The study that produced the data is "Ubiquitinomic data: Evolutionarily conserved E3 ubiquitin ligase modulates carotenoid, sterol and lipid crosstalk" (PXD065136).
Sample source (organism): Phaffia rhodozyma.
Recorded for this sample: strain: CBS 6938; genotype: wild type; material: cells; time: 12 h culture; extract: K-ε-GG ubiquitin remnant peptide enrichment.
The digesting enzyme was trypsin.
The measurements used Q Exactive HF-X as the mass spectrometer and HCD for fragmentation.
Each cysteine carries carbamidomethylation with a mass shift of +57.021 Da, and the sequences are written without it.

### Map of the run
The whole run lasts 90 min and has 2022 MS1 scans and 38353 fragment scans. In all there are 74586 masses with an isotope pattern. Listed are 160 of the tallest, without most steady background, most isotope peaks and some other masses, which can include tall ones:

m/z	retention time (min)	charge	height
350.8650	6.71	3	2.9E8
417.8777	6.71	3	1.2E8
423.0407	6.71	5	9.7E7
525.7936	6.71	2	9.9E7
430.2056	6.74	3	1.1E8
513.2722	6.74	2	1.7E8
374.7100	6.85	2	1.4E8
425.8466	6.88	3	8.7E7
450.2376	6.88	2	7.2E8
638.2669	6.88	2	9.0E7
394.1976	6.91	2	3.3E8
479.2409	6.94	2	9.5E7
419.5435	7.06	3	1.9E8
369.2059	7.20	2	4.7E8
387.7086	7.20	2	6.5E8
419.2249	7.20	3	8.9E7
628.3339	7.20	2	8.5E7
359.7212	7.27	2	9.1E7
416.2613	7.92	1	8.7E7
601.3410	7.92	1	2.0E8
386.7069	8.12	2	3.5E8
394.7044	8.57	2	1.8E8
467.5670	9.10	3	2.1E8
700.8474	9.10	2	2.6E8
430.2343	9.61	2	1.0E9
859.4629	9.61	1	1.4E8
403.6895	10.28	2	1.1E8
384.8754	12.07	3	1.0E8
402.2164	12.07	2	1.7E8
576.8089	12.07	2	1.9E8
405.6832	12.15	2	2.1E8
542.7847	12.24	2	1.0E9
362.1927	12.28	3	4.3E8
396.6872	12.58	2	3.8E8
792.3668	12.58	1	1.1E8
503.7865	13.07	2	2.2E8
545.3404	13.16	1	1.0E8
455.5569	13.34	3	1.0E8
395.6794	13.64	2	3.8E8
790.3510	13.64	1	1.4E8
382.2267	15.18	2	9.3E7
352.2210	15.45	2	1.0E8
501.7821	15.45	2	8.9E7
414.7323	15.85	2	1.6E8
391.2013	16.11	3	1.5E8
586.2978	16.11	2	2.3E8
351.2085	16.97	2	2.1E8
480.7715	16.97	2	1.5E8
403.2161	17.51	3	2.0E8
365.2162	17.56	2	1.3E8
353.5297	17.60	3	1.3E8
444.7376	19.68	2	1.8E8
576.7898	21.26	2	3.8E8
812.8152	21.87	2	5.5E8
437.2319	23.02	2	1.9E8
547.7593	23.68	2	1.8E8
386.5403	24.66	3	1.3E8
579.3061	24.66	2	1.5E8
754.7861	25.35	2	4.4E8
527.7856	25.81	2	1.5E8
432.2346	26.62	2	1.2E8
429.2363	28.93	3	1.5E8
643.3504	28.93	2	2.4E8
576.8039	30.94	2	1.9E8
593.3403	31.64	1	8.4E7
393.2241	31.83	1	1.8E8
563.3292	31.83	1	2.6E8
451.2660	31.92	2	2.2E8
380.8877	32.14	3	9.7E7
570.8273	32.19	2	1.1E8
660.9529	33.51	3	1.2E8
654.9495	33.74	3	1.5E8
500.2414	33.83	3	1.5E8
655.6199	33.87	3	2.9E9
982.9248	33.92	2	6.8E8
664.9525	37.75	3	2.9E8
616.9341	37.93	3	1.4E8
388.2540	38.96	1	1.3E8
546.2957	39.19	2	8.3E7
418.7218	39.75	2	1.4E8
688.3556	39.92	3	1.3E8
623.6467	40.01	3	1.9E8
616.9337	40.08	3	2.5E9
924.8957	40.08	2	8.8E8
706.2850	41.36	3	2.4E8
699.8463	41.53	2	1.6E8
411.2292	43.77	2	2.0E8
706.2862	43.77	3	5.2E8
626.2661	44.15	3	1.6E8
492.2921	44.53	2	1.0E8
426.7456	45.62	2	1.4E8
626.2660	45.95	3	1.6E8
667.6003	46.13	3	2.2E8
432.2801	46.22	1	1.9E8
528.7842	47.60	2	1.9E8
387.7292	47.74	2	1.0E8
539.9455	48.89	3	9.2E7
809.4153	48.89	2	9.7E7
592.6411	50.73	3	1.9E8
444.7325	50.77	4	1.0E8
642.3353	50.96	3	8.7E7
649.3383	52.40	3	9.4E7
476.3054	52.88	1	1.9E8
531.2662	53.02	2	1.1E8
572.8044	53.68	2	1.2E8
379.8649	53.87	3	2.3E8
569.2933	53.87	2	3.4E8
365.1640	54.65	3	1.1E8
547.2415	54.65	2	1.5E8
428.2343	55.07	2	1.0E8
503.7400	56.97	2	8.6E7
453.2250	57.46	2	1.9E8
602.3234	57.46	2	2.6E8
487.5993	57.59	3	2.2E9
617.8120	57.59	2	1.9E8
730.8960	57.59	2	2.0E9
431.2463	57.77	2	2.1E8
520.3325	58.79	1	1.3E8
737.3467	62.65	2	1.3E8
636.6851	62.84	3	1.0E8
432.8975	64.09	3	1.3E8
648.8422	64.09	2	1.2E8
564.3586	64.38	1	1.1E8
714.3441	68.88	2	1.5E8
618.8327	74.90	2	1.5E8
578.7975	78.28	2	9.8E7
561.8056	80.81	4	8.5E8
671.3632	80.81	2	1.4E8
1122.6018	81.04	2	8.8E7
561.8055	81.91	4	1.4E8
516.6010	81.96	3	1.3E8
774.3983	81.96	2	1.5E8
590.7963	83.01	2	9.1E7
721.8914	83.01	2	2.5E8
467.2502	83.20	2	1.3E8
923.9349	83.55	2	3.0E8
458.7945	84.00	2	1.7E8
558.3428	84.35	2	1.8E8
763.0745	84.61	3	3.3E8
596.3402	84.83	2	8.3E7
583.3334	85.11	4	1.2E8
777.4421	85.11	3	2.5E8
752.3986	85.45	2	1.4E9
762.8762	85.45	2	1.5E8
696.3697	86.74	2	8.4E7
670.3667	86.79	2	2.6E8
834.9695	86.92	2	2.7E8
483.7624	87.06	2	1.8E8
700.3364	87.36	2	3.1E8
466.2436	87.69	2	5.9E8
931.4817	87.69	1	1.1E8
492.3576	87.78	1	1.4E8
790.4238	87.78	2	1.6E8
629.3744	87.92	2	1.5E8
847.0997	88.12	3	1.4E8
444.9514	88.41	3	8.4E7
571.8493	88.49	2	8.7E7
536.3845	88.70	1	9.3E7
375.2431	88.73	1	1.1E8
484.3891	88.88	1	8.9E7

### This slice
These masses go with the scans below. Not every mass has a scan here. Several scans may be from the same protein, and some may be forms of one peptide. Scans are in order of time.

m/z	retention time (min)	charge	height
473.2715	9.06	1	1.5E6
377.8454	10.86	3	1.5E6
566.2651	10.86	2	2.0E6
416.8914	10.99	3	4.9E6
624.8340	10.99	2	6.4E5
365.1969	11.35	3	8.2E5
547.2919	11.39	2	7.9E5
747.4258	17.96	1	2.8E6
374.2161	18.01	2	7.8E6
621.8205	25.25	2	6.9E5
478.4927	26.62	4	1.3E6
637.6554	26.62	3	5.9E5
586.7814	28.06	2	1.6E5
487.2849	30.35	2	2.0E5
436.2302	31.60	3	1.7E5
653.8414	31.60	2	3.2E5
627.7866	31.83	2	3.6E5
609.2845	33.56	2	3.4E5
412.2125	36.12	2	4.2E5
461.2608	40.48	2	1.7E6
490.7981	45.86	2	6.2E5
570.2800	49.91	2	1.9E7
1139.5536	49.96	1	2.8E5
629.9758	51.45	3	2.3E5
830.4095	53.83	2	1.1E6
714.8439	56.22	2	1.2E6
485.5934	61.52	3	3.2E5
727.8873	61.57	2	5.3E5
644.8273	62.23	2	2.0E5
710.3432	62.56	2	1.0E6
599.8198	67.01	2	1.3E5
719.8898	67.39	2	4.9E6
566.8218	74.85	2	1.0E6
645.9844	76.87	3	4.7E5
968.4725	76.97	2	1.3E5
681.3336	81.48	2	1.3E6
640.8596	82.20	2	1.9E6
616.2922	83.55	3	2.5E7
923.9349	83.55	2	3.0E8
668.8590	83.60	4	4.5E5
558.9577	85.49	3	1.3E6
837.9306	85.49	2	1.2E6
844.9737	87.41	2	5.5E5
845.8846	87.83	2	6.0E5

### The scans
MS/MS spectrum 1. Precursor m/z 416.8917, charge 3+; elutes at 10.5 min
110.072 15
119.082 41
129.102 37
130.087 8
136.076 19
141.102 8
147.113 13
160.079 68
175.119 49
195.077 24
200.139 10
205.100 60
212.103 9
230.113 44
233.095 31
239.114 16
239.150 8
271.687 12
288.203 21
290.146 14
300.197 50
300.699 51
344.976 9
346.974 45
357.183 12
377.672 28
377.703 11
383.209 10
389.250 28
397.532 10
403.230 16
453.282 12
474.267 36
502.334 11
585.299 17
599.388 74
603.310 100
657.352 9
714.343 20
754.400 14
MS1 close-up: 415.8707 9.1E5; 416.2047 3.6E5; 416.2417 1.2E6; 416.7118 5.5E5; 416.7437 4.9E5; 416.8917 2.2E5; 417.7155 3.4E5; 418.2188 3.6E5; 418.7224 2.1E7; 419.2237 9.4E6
Marked peaks:
175.119	y1
657.352	y5
754.400	y6
377.703	y6 2+
383.209	y9 3+
239.114	b2
110.072	immonium H
Best match: THQKPPTFHR - probable, 90%
Source protein: V-type proton ATPase subunit a (A0A0F7SJZ9, Phaffia rhodozyma)

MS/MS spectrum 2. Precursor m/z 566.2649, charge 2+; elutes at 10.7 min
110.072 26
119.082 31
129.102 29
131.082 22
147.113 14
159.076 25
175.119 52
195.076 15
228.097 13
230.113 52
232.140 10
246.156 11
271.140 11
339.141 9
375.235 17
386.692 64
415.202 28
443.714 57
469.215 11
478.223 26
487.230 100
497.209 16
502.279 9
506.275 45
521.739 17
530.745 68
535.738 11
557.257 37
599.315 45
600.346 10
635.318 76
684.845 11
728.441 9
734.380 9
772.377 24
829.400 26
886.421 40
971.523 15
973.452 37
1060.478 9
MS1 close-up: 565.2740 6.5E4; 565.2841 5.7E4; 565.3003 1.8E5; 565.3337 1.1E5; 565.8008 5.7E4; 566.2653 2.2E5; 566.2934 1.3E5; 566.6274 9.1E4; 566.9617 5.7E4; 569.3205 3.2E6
Marked peaks:
175.119	y1
375.235	y3
506.275	y4
635.318	y5
772.377	y6
386.692	y6 2+
829.400	y7
415.202	y7 2+
886.421	y8
443.714	y8 2+
973.452	y9
487.230	y9 2+
1060.478	y10
530.745	y10 2+
159.076	b2
497.209	b6
478.223	y9-H2O 2+
521.739	y10-H2O 2+
228.097	b3-H2O
131.082	a2
469.215	a6
557.257	precursor-H2O 2+
339.141	internal SGGH
110.072	immonium H
Best match: ASSGGHEMTVR - confident, 99%
Source protein: Pyruvate dehydrogenase E1 component subunit beta (A0A0F7SLN6, Phaffia rhodozyma)

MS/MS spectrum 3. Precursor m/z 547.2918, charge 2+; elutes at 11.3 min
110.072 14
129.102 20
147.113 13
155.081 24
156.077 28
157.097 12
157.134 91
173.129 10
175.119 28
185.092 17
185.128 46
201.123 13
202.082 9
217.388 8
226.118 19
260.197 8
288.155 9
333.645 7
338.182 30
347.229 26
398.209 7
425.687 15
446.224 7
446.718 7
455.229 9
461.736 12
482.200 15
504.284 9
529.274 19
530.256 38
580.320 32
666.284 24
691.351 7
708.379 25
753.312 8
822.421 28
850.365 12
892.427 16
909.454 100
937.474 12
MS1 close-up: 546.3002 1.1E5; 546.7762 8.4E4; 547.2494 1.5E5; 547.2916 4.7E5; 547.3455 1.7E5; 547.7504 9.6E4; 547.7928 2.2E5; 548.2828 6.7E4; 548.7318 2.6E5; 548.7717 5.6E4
Marked peaks:
175.119	y1
338.182	y2
580.320	y3
708.379	y4
822.421	y5
909.454	y6
455.229	y6 2+
185.128	b2
691.351	y4-NH3
892.427	y6-NH3
446.224	y6-H2O 2+
446.718	y6-NH3 2+
157.134	a2
173.129	internal LS-CO
201.123	internal LS
202.082	internal SN
Best match: ALSNQK[GG]YR - confident, 99%
Source protein: Antiviral helicase (A0A0F7SJY4, Phaffia rhodozyma)

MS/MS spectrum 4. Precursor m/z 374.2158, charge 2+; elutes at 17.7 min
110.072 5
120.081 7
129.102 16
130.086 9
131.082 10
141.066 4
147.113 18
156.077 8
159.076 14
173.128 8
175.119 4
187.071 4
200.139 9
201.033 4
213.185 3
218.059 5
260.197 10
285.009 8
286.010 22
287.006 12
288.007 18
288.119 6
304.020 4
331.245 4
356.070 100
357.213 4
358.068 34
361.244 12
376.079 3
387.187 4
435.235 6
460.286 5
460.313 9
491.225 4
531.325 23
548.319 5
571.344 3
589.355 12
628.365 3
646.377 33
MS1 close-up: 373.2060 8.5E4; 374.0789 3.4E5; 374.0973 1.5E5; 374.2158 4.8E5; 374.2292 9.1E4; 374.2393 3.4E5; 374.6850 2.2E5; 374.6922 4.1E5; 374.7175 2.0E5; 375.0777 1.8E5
Marked peaks:
147.113	y1
260.197	y2
361.244	y3
460.313	y4
589.355	y5
646.377	y6
159.076	b2
288.119	b3
387.187	b4
129.102	y1-H2O
130.086	y1-NH3
571.344	y5-H2O
628.365	y6-H2O
141.066	b2-H2O
131.082	a2
Best match: TGEVTLK - confident, 99%
Source protein: Succinate dehydrogenase [ubiquinone] flavoprotein subunit, mitochondrial (A0A0F7SV99, Phaffia rhodozyma)

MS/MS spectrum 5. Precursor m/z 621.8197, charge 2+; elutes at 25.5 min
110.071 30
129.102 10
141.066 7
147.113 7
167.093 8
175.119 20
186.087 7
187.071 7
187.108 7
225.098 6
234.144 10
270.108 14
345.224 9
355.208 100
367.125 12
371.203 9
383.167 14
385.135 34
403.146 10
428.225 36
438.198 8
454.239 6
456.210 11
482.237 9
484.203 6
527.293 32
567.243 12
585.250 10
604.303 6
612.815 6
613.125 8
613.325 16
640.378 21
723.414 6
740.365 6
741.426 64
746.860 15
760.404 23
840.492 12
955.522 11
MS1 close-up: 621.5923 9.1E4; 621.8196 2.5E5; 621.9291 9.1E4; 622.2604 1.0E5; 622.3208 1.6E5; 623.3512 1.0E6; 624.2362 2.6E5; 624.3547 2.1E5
Marked peaks:
147.113	y1
234.144	y2
371.203	y3
428.225	y4
527.293	y5
640.378	y6
741.426	y7
840.492	y8
955.522	y9
187.071	b2
403.146	b4
129.102	y1-H2O
723.414	y7-H2O
270.108	b3-H2O
385.135	b4-H2O
484.203	b5-H2O
585.250	b6-H2O
612.815	precursor-H2O 2+
225.098	internal HS
110.071	immonium H
Best match: EGTDVTIVGHSK - confident, 99%
Source protein: Pyruvate dehydrogenase E1 component subunit beta (A0A0F7SLN6, Phaffia rhodozyma)

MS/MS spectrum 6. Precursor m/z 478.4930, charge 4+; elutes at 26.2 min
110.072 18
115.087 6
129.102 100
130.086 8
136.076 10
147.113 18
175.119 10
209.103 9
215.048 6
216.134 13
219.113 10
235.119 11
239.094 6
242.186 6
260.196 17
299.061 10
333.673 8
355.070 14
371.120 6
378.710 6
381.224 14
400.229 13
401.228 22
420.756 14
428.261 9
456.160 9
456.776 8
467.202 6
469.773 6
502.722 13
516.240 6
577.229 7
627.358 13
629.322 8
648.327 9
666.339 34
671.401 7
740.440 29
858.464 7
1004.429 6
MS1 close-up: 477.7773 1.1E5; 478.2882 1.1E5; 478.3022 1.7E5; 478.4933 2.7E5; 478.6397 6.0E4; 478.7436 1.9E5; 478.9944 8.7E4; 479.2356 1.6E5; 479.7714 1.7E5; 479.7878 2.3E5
Marked peaks:
147.113	y1
381.224	y3
666.339	y6
333.673	y6 2+
577.229	b5
1004.429	b9
502.722	b9 2+
129.102	y1-H2O
130.086	y1-NH3
110.072	immonium H
Best match: ACAHHIAENLKPGMPHK - probable, 90%
Source protein: Succinate dehydrogenase [ubiquinone] flavoprotein subunit, mitochondrial (A0A0F7SV99, Phaffia rhodozyma)

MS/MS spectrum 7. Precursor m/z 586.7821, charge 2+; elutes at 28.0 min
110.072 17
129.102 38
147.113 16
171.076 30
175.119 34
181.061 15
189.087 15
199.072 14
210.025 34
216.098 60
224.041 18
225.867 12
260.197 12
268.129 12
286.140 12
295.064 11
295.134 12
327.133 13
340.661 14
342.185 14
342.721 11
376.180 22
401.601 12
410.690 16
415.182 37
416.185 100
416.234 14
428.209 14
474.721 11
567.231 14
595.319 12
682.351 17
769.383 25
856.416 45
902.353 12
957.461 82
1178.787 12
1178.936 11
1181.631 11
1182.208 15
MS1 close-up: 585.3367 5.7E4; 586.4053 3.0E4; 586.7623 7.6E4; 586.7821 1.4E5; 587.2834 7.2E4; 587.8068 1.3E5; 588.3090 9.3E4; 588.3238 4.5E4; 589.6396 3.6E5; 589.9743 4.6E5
Marked peaks:
175.119	y1
595.319	y5
682.351	y6
769.383	y7
856.416	y8
957.461	y9
216.098	b2
199.072	b2-NH3
Best match: SQTSSSSFSVR - confident, 99%
Source protein: polynucleotide adenylyltransferase (A0A0F7SVF5, Phaffia rhodozyma)

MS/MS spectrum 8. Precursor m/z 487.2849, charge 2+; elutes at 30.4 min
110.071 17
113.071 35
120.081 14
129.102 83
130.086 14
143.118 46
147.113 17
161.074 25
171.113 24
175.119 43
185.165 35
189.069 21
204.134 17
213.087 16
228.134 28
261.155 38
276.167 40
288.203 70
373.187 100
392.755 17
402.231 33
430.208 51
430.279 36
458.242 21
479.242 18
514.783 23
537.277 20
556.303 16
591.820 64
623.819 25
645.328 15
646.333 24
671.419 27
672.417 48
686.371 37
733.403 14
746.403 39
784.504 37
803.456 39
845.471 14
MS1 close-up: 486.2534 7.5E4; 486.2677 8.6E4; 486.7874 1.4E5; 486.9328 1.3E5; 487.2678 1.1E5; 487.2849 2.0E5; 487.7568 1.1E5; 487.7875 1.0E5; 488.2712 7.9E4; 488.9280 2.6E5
Marked peaks:
175.119	y1
288.203	y2
430.279	y4
672.417	y5
803.456	y6
402.231	y6 2+
171.113	b2
686.371	b6
143.118	a2
Best match: GLMK[GG]AAIR - likely, 80% or something unlisted - unlikely, 20%
Source protein: Pyruvate dehydrogenase E1 component subunit beta (A0A0F7SLN6, Phaffia rhodozyma), if the peptide is right

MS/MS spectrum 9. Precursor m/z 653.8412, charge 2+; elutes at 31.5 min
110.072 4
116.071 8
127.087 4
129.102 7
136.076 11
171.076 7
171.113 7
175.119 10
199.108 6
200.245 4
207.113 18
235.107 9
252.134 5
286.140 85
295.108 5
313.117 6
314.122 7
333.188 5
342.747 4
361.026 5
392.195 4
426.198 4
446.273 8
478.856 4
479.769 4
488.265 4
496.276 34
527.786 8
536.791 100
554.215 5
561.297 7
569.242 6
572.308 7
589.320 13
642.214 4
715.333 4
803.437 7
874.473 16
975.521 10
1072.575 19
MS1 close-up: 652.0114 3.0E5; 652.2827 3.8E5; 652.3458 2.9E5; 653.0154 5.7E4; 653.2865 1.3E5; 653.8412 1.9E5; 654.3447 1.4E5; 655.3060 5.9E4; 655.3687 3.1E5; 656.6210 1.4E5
Marked peaks:
175.119	y1
333.188	y3
446.273	y4
561.297	y5
803.437	y6
874.473	y7
975.521	y8
488.265	y8 2+
1072.575	y9
536.791	y9 2+
572.308	y10 2+
235.107	b2
527.786	y9-H2O 2+
207.113	a2
171.113	internal PT-CO
199.108	internal PT
136.076	immonium Y
Best match: YAPTAK[GG]DLASR - confident, 99%
Source protein: Succinate dehydrogenase [ubiquinone] flavoprotein subunit, mitochondrial (A0A0F7SV99, Phaffia rhodozyma)

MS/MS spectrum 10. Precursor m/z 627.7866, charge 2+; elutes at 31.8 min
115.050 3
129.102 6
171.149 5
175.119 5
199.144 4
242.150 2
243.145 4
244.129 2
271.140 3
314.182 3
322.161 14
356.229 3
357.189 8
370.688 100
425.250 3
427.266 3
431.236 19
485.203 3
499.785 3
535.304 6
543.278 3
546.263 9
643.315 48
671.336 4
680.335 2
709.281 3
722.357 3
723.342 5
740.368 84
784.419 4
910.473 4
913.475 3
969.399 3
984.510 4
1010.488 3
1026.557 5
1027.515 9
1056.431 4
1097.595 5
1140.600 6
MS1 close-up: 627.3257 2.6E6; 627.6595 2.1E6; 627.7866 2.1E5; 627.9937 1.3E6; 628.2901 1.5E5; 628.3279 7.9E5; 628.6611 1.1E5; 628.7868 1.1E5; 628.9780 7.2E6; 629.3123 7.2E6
Marked peaks:
709.281	y6
969.399	y8
485.203	y8 2+
1056.431	y9
199.144	b2
129.102	y1-H2O
171.149	a2
Best match: VVSPYSAEDCK - probable, 90%
Source protein: Pyruvate dehydrogenase E1 component subunit beta (A0A0F7SLN6, Phaffia rhodozyma)

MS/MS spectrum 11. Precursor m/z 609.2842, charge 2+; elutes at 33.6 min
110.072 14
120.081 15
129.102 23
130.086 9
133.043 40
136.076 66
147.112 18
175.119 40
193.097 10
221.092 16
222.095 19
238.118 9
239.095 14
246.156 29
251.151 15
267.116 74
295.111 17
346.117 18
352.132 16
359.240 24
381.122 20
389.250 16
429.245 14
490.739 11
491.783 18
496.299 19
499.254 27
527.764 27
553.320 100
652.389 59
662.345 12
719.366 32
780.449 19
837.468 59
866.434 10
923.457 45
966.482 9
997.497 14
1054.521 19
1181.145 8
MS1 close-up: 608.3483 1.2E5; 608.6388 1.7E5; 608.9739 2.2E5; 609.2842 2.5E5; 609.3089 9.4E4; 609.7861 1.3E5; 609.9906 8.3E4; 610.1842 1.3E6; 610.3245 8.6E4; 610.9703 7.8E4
Marked peaks:
147.112	y1
389.250	y2
662.345	y5
719.366	y6
866.434	y7
923.457	y8
295.111	b2
352.132	b3
129.102	y1-H2O
130.086	y1-NH3
267.116	a2
120.081	immonium F
136.076	immonium Y
Best match: MYGFGGSEK[GG]K - confident, 99%
Source protein: AKR7 (A0A0F7SGW3, Phaffia rhodozyma)

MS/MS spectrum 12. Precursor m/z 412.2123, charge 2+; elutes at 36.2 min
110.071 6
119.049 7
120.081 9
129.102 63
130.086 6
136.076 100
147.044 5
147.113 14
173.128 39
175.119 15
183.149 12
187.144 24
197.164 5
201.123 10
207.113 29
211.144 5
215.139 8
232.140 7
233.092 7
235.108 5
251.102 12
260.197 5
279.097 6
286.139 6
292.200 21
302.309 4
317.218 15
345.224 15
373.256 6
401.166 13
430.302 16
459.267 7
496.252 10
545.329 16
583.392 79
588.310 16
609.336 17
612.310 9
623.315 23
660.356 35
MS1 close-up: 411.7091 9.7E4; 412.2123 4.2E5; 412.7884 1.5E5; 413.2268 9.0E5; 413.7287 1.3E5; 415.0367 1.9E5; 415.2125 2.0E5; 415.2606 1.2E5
Marked peaks:
147.113	y1
260.197	y2
317.218	y3
430.302	y4
545.329	y5
660.356	y6
279.097	b2
129.102	y1-H2O
130.086	y1-NH3
251.102	a2
286.139	internal DIG
401.166	internal DDIG
136.076	immonium Y
Best match: YDDIGIK - confident, 99%
Source protein: Succinate dehydrogenase [ubiquinone] flavoprotein subunit, mitochondrial (A0A0F7SV99, Phaffia rhodozyma)

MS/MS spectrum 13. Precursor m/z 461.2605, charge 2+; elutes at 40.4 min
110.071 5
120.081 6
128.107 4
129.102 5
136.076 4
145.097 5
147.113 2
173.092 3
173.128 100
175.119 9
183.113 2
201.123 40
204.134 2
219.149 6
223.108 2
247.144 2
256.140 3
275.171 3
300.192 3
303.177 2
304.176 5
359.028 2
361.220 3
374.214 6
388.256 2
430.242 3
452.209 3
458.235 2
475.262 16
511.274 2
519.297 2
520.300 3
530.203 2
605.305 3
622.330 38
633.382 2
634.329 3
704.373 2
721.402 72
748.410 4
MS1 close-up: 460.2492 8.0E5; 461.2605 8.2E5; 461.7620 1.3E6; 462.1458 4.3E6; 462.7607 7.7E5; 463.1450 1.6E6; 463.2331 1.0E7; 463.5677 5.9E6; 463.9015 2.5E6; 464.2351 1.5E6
Marked peaks:
175.119	y1
361.220	y3
475.262	y4
622.330	y5
721.402	y6
201.123	b2
300.192	b3
458.235	y4-NH3
605.305	y5-NH3
704.373	y6-NH3
183.113	b2-H2O
173.128	a2
219.149	internal VF-CO
247.144	internal VF
120.081	immonium F
Best match: TVVFNSVR - confident, 99%
Source protein: Antiviral helicase (A0A0F7SJY4, Phaffia rhodozyma)

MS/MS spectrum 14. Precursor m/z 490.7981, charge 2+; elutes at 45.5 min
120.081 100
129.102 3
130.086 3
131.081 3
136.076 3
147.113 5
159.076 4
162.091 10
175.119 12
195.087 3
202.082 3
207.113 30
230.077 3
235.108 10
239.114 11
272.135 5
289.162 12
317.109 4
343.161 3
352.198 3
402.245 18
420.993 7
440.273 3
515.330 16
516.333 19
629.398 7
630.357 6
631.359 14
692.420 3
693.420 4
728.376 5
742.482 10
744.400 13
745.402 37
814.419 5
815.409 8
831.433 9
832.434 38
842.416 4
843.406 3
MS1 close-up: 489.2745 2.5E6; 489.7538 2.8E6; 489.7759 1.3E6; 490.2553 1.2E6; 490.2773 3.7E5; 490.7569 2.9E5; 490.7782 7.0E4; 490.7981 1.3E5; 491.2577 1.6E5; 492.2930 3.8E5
Marked peaks:
175.119	y1
629.398	y5
742.482	y6
440.273	y7 2+
239.114	b2
352.198	b3
Best match: THIVELIR - probable, 90%
Source protein: polynucleotide adenylyltransferase (A0A0F7SVF5, Phaffia rhodozyma)
Apparently also in the isolation window: FSNDLINR, 2+, precursor 489.75. Ions: b2 235.108, y2 289.162, y3 402.245, y4 515.330, y5 630.357, y6 744.400, y7 831.433

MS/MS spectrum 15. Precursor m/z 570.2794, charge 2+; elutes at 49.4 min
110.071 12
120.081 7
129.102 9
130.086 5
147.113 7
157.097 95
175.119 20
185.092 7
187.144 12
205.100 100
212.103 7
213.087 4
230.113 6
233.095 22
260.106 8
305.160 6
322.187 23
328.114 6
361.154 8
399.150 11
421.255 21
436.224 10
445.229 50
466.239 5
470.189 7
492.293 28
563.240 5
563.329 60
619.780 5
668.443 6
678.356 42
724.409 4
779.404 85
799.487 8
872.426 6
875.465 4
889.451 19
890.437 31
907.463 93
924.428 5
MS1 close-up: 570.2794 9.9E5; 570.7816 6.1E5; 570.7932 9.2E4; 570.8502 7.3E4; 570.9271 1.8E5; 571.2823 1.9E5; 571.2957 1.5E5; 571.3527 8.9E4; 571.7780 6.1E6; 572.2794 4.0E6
Marked peaks:
175.119	y1
322.187	y2
421.255	y3
492.293	y4
563.329	y5
678.356	y6
779.404	y7
907.463	y8
233.095	b2
361.154	b3
305.160	y2-NH3
889.451	y8-H2O
890.437	y8-NH3
445.229	y8-H2O 2+
205.100	a2
212.103	internal QT-H2O
230.113	internal QT
260.106	internal MQ
120.081	immonium F
Best match: TMQTDAAVFR - confident, 99%
Source protein: Succinate dehydrogenase [ubiquinone] flavoprotein subunit, mitochondrial (A0A0F7SV99, Phaffia rhodozyma)

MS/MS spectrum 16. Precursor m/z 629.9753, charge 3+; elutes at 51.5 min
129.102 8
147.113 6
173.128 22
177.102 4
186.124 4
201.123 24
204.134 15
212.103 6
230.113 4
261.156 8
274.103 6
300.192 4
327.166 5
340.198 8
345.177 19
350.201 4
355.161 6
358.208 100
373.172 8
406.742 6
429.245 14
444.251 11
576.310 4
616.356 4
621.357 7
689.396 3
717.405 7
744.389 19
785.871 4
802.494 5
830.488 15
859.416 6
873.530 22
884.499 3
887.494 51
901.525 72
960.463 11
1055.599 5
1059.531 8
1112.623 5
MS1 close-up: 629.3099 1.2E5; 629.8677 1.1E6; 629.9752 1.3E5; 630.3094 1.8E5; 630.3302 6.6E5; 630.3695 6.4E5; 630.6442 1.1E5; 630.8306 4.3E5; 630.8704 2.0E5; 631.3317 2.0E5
Marked peaks:
785.871	y14 2+
177.102	a2
Best match: GFLSQGQYTHSAADIHR - possible, 55% or something unlisted - possible, 45%
Source protein: AKR7 (A0A0F7SGW3, Phaffia rhodozyma), if the peptide is right
Apparently also in the isolation window: RFVNVTLAPGGK, 2+, precursor 629.87. Ions: y1 147.113, y2 204.134, y3 261.156, y4 358.208, y5 429.245, b5 616.356, b6 717.405, b7 830.488, b8 901.525, b10 1055.599, b11 1112.623

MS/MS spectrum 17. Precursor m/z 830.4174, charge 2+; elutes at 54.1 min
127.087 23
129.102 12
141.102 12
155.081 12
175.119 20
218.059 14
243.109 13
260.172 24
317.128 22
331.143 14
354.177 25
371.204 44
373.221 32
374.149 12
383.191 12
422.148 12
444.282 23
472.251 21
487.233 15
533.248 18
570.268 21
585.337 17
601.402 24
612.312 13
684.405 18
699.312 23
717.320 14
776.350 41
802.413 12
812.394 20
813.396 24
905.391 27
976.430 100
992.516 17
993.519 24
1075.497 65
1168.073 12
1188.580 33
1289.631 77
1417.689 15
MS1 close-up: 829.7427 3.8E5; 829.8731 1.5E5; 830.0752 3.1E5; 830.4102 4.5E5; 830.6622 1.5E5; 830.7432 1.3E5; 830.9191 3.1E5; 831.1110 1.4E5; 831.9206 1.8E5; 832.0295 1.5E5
Marked peaks:
175.119	y1
373.221	y3
533.248	y4
776.350	y6
905.391	y7
976.430	y8
1075.497	y9
1188.580	y10
1289.631	y11
1417.689	y12
371.204	b2
472.251	b3
585.337	b4
684.405	b5
354.177	b2-NH3
Best match: K[GG]QTLVAEGWCPTR - confident, 99%
Source protein: V-type proton ATPase subunit a (A0A0F7SJZ9, Phaffia rhodozyma)

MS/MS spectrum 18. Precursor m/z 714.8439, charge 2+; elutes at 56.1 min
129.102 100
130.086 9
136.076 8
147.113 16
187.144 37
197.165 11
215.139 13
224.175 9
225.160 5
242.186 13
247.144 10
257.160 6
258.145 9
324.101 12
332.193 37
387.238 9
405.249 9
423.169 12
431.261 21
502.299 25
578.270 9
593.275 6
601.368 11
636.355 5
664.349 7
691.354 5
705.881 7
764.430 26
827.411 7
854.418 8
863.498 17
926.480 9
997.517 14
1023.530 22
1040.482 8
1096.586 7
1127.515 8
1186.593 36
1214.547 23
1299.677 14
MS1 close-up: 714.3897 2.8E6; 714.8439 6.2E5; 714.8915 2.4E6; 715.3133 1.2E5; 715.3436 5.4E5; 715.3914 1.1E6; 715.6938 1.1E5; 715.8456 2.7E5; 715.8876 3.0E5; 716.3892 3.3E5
Marked peaks:
578.270	y5
691.354	y6
854.418	y7
1040.482	y9
1127.515	y10
1214.547	y11
215.139	b2
187.144	a2
136.076	immonium Y
Best match: TLSSGEYIQMSGR - confident, 99%
Source protein: Antiviral helicase (A0A0F7SJY4, Phaffia rhodozyma)
Apparently also in the isolation window: KLYCVYVAVGQK, 2+, precursor 714.39. Ions: y1 147.113, b2 242.186, y3 332.193, b3 405.249, y4 431.261, y5 502.299, y6 601.368, b5 664.349, y7 764.430, b6 827.411, y8 863.498, b7 926.480, b8 997.517, y9 1023.530, b9 1096.586, y10 1186.593, y11 1299.677

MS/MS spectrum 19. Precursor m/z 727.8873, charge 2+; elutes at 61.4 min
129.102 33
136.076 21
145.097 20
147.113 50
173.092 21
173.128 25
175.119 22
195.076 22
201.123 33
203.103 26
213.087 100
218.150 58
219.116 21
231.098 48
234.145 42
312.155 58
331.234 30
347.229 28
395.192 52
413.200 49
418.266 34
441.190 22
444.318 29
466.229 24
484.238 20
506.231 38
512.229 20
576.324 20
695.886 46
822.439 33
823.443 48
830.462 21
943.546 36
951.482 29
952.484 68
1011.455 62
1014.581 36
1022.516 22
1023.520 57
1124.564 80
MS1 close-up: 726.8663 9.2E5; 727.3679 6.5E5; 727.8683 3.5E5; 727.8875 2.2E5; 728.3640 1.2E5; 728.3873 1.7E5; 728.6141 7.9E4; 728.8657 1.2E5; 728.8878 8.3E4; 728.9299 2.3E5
Marked peaks:
147.113	y1
218.150	y2
331.234	y3
444.318	y4
830.462	y8
943.546	y9
1014.581	y10
576.324	y11 2+
441.190	b4
512.229	b5
413.200	b8 2+
1011.455	b10
506.231	b10 2+
129.102	y1-H2O
201.123	y2-NH3
219.116	a2
695.886	precursor-CH4SO 2+
Best match: M[Oxidation]VGHAIEAADILAK - confident, 99%
Source protein: Pyruvate dehydrogenase E1 component subunit beta (A0A0F7SLN6, Phaffia rhodozyma)
Apparently also in the isolation window: ETVTAESSMVALSK, 2+, precursor 726.87. Ions: b2 231.098, y2 234.145, y3 347.229, y4 418.266, y8 822.439, y9 951.482, y10 1022.516

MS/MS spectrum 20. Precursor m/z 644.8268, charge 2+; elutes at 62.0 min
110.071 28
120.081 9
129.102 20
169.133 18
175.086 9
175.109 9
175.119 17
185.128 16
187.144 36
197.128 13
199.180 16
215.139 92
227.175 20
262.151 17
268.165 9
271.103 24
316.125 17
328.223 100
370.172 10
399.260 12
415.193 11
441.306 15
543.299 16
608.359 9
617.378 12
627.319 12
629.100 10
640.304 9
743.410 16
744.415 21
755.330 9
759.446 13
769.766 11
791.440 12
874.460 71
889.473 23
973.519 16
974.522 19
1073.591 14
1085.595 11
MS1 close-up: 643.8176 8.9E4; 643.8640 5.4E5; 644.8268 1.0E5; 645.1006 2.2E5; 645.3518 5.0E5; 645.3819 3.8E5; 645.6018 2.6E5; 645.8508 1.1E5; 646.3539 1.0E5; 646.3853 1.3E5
Marked peaks:
175.119	y1
617.378	y5
874.460	y7
973.519	y8
316.125	b4
415.193	b5
120.081	immonium F
974.522	y8 M+1
Best match: SGGNVPCPVVFR - probable, 85% or something unlisted - unlikely, 15%
Source protein: Pyruvate dehydrogenase E1 component subunit beta (A0A0F7SLN6, Phaffia rhodozyma)

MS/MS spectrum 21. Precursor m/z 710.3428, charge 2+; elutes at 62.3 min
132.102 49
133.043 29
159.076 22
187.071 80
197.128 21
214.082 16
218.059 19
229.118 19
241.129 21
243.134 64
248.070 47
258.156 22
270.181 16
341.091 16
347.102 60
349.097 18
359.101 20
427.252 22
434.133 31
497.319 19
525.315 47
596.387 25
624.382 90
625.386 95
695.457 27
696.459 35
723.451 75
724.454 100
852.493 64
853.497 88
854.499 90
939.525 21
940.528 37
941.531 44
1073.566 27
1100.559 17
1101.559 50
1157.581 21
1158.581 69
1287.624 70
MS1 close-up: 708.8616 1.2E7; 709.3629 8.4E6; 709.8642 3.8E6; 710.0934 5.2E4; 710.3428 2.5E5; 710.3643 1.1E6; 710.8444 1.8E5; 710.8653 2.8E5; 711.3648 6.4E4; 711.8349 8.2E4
Marked peaks:
270.181	b3
133.043	immonium C(cam)
Best match: GVIANTLDEAECK - possible, 60% or something unlisted - possible, 40%
Source protein: Succinate dehydrogenase [ubiquinone] flavoprotein subunit, mitochondrial (A0A0F7SV99, Phaffia rhodozyma), if the peptide is right
Apparently also in the isolation window: TRGPIVVESCGEI, 2+, precursor 708.86. Ions: y1 132.102, b2 258.156, b5 525.315, b6 624.382, b7 723.451, b8 852.493, b9 939.525

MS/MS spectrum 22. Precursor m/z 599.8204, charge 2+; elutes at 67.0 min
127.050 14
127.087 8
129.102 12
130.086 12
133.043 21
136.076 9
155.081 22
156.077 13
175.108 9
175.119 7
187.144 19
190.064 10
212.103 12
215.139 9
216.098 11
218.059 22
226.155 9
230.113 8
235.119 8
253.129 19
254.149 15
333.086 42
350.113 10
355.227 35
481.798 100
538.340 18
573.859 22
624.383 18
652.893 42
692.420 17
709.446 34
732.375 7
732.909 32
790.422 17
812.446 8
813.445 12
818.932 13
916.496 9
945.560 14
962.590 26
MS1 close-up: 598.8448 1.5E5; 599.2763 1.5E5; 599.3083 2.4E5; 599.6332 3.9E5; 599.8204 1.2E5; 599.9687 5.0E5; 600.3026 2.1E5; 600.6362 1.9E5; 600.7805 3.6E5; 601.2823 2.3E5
Marked peaks:
732.375	y6
916.496	y8
155.081	b2
129.102	y1-H2O
130.086	y1-NH3
127.087	a2
Best match: GPQAIDELDLK - probable, 90%
Source protein: V-type proton ATPase subunit a (A0A0F7SJZ9, Phaffia rhodozyma)

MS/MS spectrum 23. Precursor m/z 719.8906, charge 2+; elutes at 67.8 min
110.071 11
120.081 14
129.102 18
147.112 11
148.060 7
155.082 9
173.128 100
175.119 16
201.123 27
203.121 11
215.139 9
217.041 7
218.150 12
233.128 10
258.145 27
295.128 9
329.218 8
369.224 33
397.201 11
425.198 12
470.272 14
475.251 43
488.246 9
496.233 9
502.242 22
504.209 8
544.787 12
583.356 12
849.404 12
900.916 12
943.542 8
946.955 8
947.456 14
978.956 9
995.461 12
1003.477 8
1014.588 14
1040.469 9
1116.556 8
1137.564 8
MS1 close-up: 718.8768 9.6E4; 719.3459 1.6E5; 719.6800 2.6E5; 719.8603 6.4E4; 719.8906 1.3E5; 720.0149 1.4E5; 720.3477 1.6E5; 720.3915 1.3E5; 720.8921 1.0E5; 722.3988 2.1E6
Relative to scan 19, the neutral mass is about 15.99 Da lighter. Recurring here: scan 19's y1, y2, y9 and y10. Shifted by that mass: scan 19's b4 to 425.198, b5 to 496.233, b10 to 995.461.
Marked peaks:
147.112	y1
218.150	y2
943.542	y9
1014.588	y10
425.198	b4
496.233	b5
995.461	b10
129.102	y1-H2O
201.123	y2-NH3
203.121	a2
397.201	a4
110.071	immonium H
Best match: MVGHAIEAADILAK - probable, 90%
Source protein: Pyruvate dehydrogenase E1 component subunit beta (A0A0F7SLN6, Phaffia rhodozyma)

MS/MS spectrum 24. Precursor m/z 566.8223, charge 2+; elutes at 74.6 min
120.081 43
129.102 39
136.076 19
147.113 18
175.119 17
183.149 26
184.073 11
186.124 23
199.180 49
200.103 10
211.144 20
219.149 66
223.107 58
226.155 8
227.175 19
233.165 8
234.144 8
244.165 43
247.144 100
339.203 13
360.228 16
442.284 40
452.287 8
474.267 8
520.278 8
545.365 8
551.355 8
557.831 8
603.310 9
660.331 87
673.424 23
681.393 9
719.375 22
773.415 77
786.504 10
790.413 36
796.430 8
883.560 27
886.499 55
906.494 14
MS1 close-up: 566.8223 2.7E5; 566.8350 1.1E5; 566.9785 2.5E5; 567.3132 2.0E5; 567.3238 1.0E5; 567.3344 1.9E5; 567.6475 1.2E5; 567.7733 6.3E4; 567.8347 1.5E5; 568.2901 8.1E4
Marked peaks:
175.119	y1
474.267	y4
603.310	y5
660.331	y6
773.415	y7
886.499	y8
247.144	b2
360.228	b3
219.149	a2
199.180	internal II-CO
227.175	internal II
120.081	immonium F
Best match: VFIIGEEVAR - confident, 99%
Source protein: Pyruvate dehydrogenase E1 component subunit beta (A0A0F7SLN6, Phaffia rhodozyma)

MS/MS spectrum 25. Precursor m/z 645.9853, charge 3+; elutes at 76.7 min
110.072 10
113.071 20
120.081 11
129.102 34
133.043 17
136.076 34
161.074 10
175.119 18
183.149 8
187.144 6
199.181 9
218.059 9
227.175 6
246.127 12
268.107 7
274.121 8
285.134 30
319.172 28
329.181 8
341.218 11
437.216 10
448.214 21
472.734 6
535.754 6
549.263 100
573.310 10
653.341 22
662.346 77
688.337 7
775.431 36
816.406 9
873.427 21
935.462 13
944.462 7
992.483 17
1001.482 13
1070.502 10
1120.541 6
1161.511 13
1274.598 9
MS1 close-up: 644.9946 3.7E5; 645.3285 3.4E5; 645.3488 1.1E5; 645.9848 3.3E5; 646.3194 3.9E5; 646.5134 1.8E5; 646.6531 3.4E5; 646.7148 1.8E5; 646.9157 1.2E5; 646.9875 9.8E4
Marked peaks:
175.119	y1
319.172	y3
448.214	y4
549.263	y5
662.346	y6
775.431	y7
935.462	y8
992.483	y9
1120.541	y11
285.134	b2
653.341	b6
816.406	b7
873.427	b8
437.216	b8 2+
944.462	b9
472.734	b9 2+
1001.482	b10
1161.511	b11
1274.598	b12
199.181	internal LI-CO
218.059	internal GC
227.175	internal LI
246.127	internal CL-CO
274.121	internal CL
110.072	immonium H
120.081	immonium F
133.043	immonium C(cam)
136.076	immonium Y
Best match: FHPTGIYGAGCLITEGSR - confident, 99%
Source protein: Succinate dehydrogenase [ubiquinone] flavoprotein subunit, mitochondrial (A0A0F7SV99, Phaffia rhodozyma)

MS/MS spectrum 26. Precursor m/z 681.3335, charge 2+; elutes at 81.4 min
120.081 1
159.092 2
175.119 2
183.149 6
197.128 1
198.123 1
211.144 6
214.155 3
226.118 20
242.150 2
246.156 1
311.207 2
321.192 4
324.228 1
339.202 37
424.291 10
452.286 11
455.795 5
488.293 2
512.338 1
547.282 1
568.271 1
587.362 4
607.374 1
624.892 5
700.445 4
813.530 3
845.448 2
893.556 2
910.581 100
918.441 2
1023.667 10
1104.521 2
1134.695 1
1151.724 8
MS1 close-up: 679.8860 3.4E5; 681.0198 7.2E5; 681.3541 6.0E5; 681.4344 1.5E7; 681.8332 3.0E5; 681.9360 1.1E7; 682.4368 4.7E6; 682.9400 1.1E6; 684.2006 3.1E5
Marked peaks:
175.119	y1
246.156	y2
918.441	y8
1104.521	y9
159.092	immonium W
Best match: TGVWGSNWVEAR - probable, 90%
Source protein: Sorting nexin-4 (A0A0F7SHW9, Phaffia rhodozyma)

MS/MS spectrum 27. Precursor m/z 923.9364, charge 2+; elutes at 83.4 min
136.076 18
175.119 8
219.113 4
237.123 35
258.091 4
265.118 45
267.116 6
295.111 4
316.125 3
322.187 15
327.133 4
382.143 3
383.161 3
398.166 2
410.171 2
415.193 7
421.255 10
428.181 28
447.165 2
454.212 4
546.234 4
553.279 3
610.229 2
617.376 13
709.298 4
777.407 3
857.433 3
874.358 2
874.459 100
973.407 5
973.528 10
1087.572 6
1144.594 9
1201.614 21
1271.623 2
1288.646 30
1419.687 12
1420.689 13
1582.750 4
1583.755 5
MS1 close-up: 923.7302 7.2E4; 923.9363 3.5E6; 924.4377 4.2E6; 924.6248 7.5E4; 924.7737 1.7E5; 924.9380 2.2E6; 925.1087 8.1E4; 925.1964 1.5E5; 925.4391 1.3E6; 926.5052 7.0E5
Compared with scan 20, the neutral mass is about 558.22 Da heavier. Recurring here: that scan's y1, y5, y7 and y8. Moved by the same mass: that scan's b5 to 973.407 (b9 here).
Marked peaks:
175.119	y1
322.187	y2
421.255	y3
617.376	y5
777.407	y6
874.459	y7
973.528	y8
1087.572	y9
1144.594	y10
1201.614	y11
1288.646	y12
1419.687	y13
1582.750	y14
265.118	b2
428.181	b3
973.407	b9
857.433	y7-NH3
1271.623	y12-NH3
410.171	b3-H2O
237.123	a2
258.091	internal PC
267.116	internal YM-CO
295.111	internal YM
316.125	internal SGGN
327.133	internal YY
382.143	internal YMS
454.212	internal VPCP
553.279	internal PCPVV
136.076	immonium Y
1420.689	y13 M+1
1583.755	y14 M+1
Best match: TYYMSGGNVPCPVVFR - confident, 99%
Source protein: Pyruvate dehydrogenase E1 component subunit beta (A0A0F7SLN6, Phaffia rhodozyma)

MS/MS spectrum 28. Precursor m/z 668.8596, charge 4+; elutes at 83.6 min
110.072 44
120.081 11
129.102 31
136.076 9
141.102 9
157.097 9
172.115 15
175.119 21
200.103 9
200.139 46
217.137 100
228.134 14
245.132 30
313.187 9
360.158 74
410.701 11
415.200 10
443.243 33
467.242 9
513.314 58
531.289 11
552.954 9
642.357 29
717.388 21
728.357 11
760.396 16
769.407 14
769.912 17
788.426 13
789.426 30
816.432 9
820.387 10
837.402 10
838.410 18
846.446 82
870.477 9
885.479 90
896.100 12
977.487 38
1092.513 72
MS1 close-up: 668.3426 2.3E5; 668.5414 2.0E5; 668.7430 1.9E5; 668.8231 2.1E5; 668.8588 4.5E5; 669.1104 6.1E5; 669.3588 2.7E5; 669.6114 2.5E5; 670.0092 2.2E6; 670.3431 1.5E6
Marked peaks:
175.119	y1
531.289	y4
717.388	y6
788.426	y7
885.479	y8
443.243	y8 2+
870.477	y15 2+
157.097	b2
820.387	b8
410.701	b8 2+
467.242	b9 2+
769.407	b14 2+
760.396	b14-H2O 2+
129.102	a2
110.072	immonium H
136.076	immonium Y
769.912	b14 2+ M+1
Best match: GVGPEKDHIYLQLSHLPASVLNER - probable, 90%
Source protein: Succinate dehydrogenase [ubiquinone] flavoprotein subunit, mitochondrial (A0A0F7SV99, Phaffia rhodozyma)

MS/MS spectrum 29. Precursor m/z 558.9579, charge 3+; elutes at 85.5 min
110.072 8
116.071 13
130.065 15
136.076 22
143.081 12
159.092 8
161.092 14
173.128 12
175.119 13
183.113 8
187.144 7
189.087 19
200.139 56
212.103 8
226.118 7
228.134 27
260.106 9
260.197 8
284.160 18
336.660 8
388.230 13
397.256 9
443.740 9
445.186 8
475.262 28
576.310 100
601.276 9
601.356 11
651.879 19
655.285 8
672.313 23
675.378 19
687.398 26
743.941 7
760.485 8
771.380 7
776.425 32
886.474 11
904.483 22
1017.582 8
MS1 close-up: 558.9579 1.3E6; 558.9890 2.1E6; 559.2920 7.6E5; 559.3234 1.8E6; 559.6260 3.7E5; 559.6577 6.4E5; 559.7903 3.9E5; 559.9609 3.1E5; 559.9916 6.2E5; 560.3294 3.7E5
Marked peaks:
175.119	y1
388.230	y4
475.262	y5
576.310	y6
675.378	y7
776.425	y8
904.483	y9
228.134	b2
601.276	b5
672.313	b6
771.380	b7
886.474	y9-H2O
443.740	y9-H2O 2+
655.285	b6-NH3
200.139	a2
143.081	internal AA
161.092	internal TS-CO
189.087	internal TS
260.106	internal MQ
445.186	internal MQNA
Best match: NIMQNAVQTVTSAAAR - confident, 99%
Source protein: Succinate dehydrogenase [ubiquinone] flavoprotein subunit, mitochondrial (A0A0F7SV99, Phaffia rhodozyma)

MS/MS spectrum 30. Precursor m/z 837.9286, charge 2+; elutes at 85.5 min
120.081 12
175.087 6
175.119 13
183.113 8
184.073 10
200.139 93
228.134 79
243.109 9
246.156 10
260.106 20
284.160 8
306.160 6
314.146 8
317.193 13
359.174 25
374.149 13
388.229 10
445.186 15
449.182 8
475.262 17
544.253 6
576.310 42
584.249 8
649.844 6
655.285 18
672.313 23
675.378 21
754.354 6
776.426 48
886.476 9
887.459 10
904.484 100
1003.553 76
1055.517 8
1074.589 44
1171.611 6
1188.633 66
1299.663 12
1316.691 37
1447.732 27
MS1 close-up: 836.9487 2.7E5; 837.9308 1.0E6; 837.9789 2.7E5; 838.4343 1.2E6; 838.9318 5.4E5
The same neutral mass as scan 29, at another charge and at about the same time. The peaks in common include scan 29's b6, y1, y4, y5, y6, y7, y8 and y9.
Marked peaks:
175.119	y1
246.156	y2
317.193	y3
388.229	y4
475.262	y5
576.310	y6
675.378	y7
776.426	y8
904.484	y9
1003.553	y10
1074.589	y11
1188.633	y12
1316.691	y13
1447.732	y14
228.134	b2
359.174	b3
672.313	b6
886.476	y9-H2O
887.459	y9-NH3
1171.611	y12-NH3
1299.663	y13-NH3
649.844	y13-H2O 2+
584.249	b5-NH3
655.285	b6-NH3
754.354	b7-NH3
200.139	a2
243.109	internal QN
260.106	internal MQ
314.146	internal QNA
374.149	internal MQN
445.186	internal MQNA
Best match: NIMQNAVQTVTSAAAR - probable, 90%
Source protein: Succinate dehydrogenase [ubiquinone] flavoprotein subunit, mitochondrial (A0A0F7SV99, Phaffia rhodozyma)

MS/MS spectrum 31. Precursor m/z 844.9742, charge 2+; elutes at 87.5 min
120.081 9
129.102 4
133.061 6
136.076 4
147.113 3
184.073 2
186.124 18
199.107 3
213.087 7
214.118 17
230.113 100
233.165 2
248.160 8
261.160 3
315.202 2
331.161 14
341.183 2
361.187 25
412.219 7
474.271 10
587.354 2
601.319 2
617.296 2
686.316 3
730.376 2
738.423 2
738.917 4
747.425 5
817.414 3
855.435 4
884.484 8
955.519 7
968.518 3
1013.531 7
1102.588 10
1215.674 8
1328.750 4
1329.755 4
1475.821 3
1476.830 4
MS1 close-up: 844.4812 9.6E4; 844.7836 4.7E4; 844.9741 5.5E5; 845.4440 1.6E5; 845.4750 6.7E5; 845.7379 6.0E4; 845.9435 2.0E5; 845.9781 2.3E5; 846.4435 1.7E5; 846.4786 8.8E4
Marked peaks:
147.113	y1
248.160	y2
747.425	y7
884.484	y8
955.519	y9
1102.588	y10
1215.674	y11
1328.750	y12
1475.821	y13
738.423	y13 2+
214.118	b2
361.187	b3
474.271	b4
587.354	b5
129.102	y1-H2O
186.124	a2
233.165	internal FI-CO
261.160	internal FI
120.081	immonium F
1329.755	y12 M+1
1476.830	y13 M+1
Best match: NVFIIFAHGSELLTK - confident, 99%
Source protein: V-type proton ATPase subunit a (A0A0F7SJZ9, Phaffia rhodozyma)

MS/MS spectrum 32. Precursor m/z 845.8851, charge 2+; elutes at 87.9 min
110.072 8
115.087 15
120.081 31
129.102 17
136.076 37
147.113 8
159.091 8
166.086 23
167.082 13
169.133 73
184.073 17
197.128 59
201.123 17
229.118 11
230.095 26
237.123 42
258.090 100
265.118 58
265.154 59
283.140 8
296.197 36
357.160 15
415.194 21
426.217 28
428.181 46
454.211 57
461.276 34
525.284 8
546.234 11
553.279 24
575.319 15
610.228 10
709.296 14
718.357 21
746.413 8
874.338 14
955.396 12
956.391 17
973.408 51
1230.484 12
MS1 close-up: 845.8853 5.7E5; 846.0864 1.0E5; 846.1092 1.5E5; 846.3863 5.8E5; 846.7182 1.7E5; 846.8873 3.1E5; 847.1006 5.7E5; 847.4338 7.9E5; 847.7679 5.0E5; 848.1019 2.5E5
Compared with scan 27, the neutral mass is about 156.10 Da lighter. Recurring here: scan 27's b2, b3 and b9. Moved by the same mass: scan 27's y2 to 166.086 (y1 here), y3 to 265.154 (y2 here), y5 to 461.276 (y4 here), y7 to 718.357 (y6 here).
Marked peaks:
166.086	y1
265.154	y2
461.276	y4
718.357	y6
265.118	b2
428.181	b3
874.338	b8
973.408	b9
1230.484	b11
955.396	b9-H2O
237.123	a2
169.133	internal VP-CO
197.128	internal VP
230.095	internal PC-CO
258.090	internal PC
296.197	internal PVV
357.160	internal VPC
454.211	internal VPCP
553.279	internal PCPVV
120.081	immonium F
136.076	immonium Y
Best match: TYYMSGGNVPCPVVF - confident, 99%
Source protein: Pyruvate dehydrogenase E1 component subunit beta (A0A0F7SLN6, Phaffia rhodozyma)

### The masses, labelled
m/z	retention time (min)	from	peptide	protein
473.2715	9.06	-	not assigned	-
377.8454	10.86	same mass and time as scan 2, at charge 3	ASSGGHEMTVR	Pyruvate dehydrogenase E1 component subunit beta (A0A0F7SLN6)
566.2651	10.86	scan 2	ASSGGHEMTVR	Pyruvate dehydrogenase E1 component subunit beta (A0A0F7SLN6)
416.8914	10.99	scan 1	THQKPPTFHR	V-type proton ATPase subunit a (A0A0F7SJZ9)
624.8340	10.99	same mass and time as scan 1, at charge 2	THQKPPTFHR	V-type proton ATPase subunit a (A0A0F7SJZ9)
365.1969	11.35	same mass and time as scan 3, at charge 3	ALSNQK[GG]YR	Antiviral helicase (A0A0F7SJY4)
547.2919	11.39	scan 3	ALSNQK[GG]YR	Antiviral helicase (A0A0F7SJY4)
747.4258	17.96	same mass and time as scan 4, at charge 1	TGEVTLK	Succinate dehydrogenase [ubiquinone] flavoprotein subunit, mitochondrial (A0A0F7SV99)
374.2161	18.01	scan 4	TGEVTLK	Succinate dehydrogenase [ubiquinone] flavoprotein subunit, mitochondrial (A0A0F7SV99)
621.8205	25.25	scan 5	EGTDVTIVGHSK	Pyruvate dehydrogenase E1 component subunit beta (A0A0F7SLN6)
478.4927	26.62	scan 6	ACAHHIAENLKPGMPHK	Succinate dehydrogenase [ubiquinone] flavoprotein subunit, mitochondrial (A0A0F7SV99)
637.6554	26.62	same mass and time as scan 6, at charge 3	ACAHHIAENLKPGMPHK	Succinate dehydrogenase [ubiquinone] flavoprotein subunit, mitochondrial (A0A0F7SV99)
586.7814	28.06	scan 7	SQTSSSSFSVR	polynucleotide adenylyltransferase (A0A0F7SVF5)
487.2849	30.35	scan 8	GLMK[GG]AAIR (uncertain)	Pyruvate dehydrogenase E1 component subunit beta (A0A0F7SLN6), if the peptide is right
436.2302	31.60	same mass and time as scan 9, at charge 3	YAPTAK[GG]DLASR	Succinate dehydrogenase [ubiquinone] flavoprotein subunit, mitochondrial (A0A0F7SV99)
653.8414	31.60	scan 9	YAPTAK[GG]DLASR	Succinate dehydrogenase [ubiquinone] flavoprotein subunit, mitochondrial (A0A0F7SV99)
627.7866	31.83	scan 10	VVSPYSAEDCK	Pyruvate dehydrogenase E1 component subunit beta (A0A0F7SLN6)
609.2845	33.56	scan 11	MYGFGGSEK[GG]K	AKR7 (A0A0F7SGW3)
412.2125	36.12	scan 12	YDDIGIK	Succinate dehydrogenase [ubiquinone] flavoprotein subunit, mitochondrial (A0A0F7SV99)
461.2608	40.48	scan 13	TVVFNSVR	Antiviral helicase (A0A0F7SJY4)
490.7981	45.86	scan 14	THIVELIR	polynucleotide adenylyltransferase (A0A0F7SVF5)
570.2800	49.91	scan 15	TMQTDAAVFR	Succinate dehydrogenase [ubiquinone] flavoprotein subunit, mitochondrial (A0A0F7SV99)
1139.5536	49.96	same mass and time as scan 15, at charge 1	TMQTDAAVFR	Succinate dehydrogenase [ubiquinone] flavoprotein subunit, mitochondrial (A0A0F7SV99)
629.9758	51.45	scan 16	GFLSQGQYTHSAADIHR (uncertain)	AKR7 (A0A0F7SGW3), if the peptide is right
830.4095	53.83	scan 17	K[GG]QTLVAEGWCPTR	V-type proton ATPase subunit a (A0A0F7SJZ9)
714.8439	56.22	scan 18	TLSSGEYIQMSGR	Antiviral helicase (A0A0F7SJY4)
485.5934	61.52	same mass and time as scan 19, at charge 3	M[Oxidation]VGHAIEAADILAK	Pyruvate dehydrogenase E1 component subunit beta (A0A0F7SLN6)
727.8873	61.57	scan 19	M[Oxidation]VGHAIEAADILAK	Pyruvate dehydrogenase E1 component subunit beta (A0A0F7SLN6)
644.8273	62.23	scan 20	SGGNVPCPVVFR	Pyruvate dehydrogenase E1 component subunit beta (A0A0F7SLN6)
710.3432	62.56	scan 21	GVIANTLDEAECK (uncertain)	Succinate dehydrogenase [ubiquinone] flavoprotein subunit, mitochondrial (A0A0F7SV99), if the peptide is right
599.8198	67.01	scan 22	GPQAIDELDLK	V-type proton ATPase subunit a (A0A0F7SJZ9)
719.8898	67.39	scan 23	MVGHAIEAADILAK	Pyruvate dehydrogenase E1 component subunit beta (A0A0F7SLN6)
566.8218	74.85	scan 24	VFIIGEEVAR	Pyruvate dehydrogenase E1 component subunit beta (A0A0F7SLN6)
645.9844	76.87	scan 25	FHPTGIYGAGCLITEGSR	Succinate dehydrogenase [ubiquinone] flavoprotein subunit, mitochondrial (A0A0F7SV99)
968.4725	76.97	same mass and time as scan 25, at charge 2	FHPTGIYGAGCLITEGSR	Succinate dehydrogenase [ubiquinone] flavoprotein subunit, mitochondrial (A0A0F7SV99)
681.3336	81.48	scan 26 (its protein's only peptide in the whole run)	TGVWGSNWVEAR	Sorting nexin-4 (A0A0F7SHW9) (rests on one peptide)
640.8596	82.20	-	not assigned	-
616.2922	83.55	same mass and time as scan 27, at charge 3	TYYMSGGNVPCPVVFR	Pyruvate dehydrogenase E1 component subunit beta (A0A0F7SLN6)
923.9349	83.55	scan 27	TYYMSGGNVPCPVVFR	Pyruvate dehydrogenase E1 component subunit beta (A0A0F7SLN6)
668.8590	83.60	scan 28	GVGPEKDHIYLQLSHLPASVLNER	Succinate dehydrogenase [ubiquinone] flavoprotein subunit, mitochondrial (A0A0F7SV99)
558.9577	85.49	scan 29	NIMQNAVQTVTSAAAR	Succinate dehydrogenase [ubiquinone] flavoprotein subunit, mitochondrial (A0A0F7SV99)
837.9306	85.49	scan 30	NIMQNAVQTVTSAAAR	Succinate dehydrogenase [ubiquinone] flavoprotein subunit, mitochondrial (A0A0F7SV99)
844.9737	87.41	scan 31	NVFIIFAHGSELLTK	V-type proton ATPase subunit a (A0A0F7SJZ9)
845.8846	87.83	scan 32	TYYMSGGNVPCPVVF	Pyruvate dehydrogenase E1 component subunit beta (A0A0F7SLN6)

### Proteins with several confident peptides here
- Scans 1, 17, 22 and 31: 4 peptides of V-type proton ATPase subunit a (A0A0F7SJZ9, Phaffia rhodozyma). These scans cover residues 102-112, 249-263, 347-359 and 388-397 of its 856 residues.
- Scans 2, 5, 10, 19, 20, 23, 24, 27 and 32: 8 peptides of Pyruvate dehydrogenase E1 component subunit beta (A0A0F7SLN6, Phaffia rhodozyma). These scans cover residues 43-53, 70-79, 147-162, 191-201 and 250-275 of its 377 residues. Scan 8 may belong here too.
- Scans 3, 13 and 18: 3 peptides of Antiviral helicase (A0A0F7SJY4, Phaffia rhodozyma). These scans cover residues 235-242, 546-553 and 562-574 of its 1105 residues.
- Scans 4, 6, 9, 12, 15, 25, 28, 29 and 30: 8 peptides of Succinate dehydrogenase [ubiquinone] flavoprotein subunit, mitochondrial (A0A0F7SV99, Phaffia rhodozyma). These scans cover residues 286-303, 321-331, 347-370, 458-474, 510-519, 538-544, 562-577 and 609-615 of its 639 residues. Scan 21 may belong here too.
- Scans 7 and 14: 2 peptides of polynucleotide adenylyltransferase (A0A0F7SVF5, Phaffia rhodozyma). These scans cover residues 129-136 and 473-483 of its 705 residues.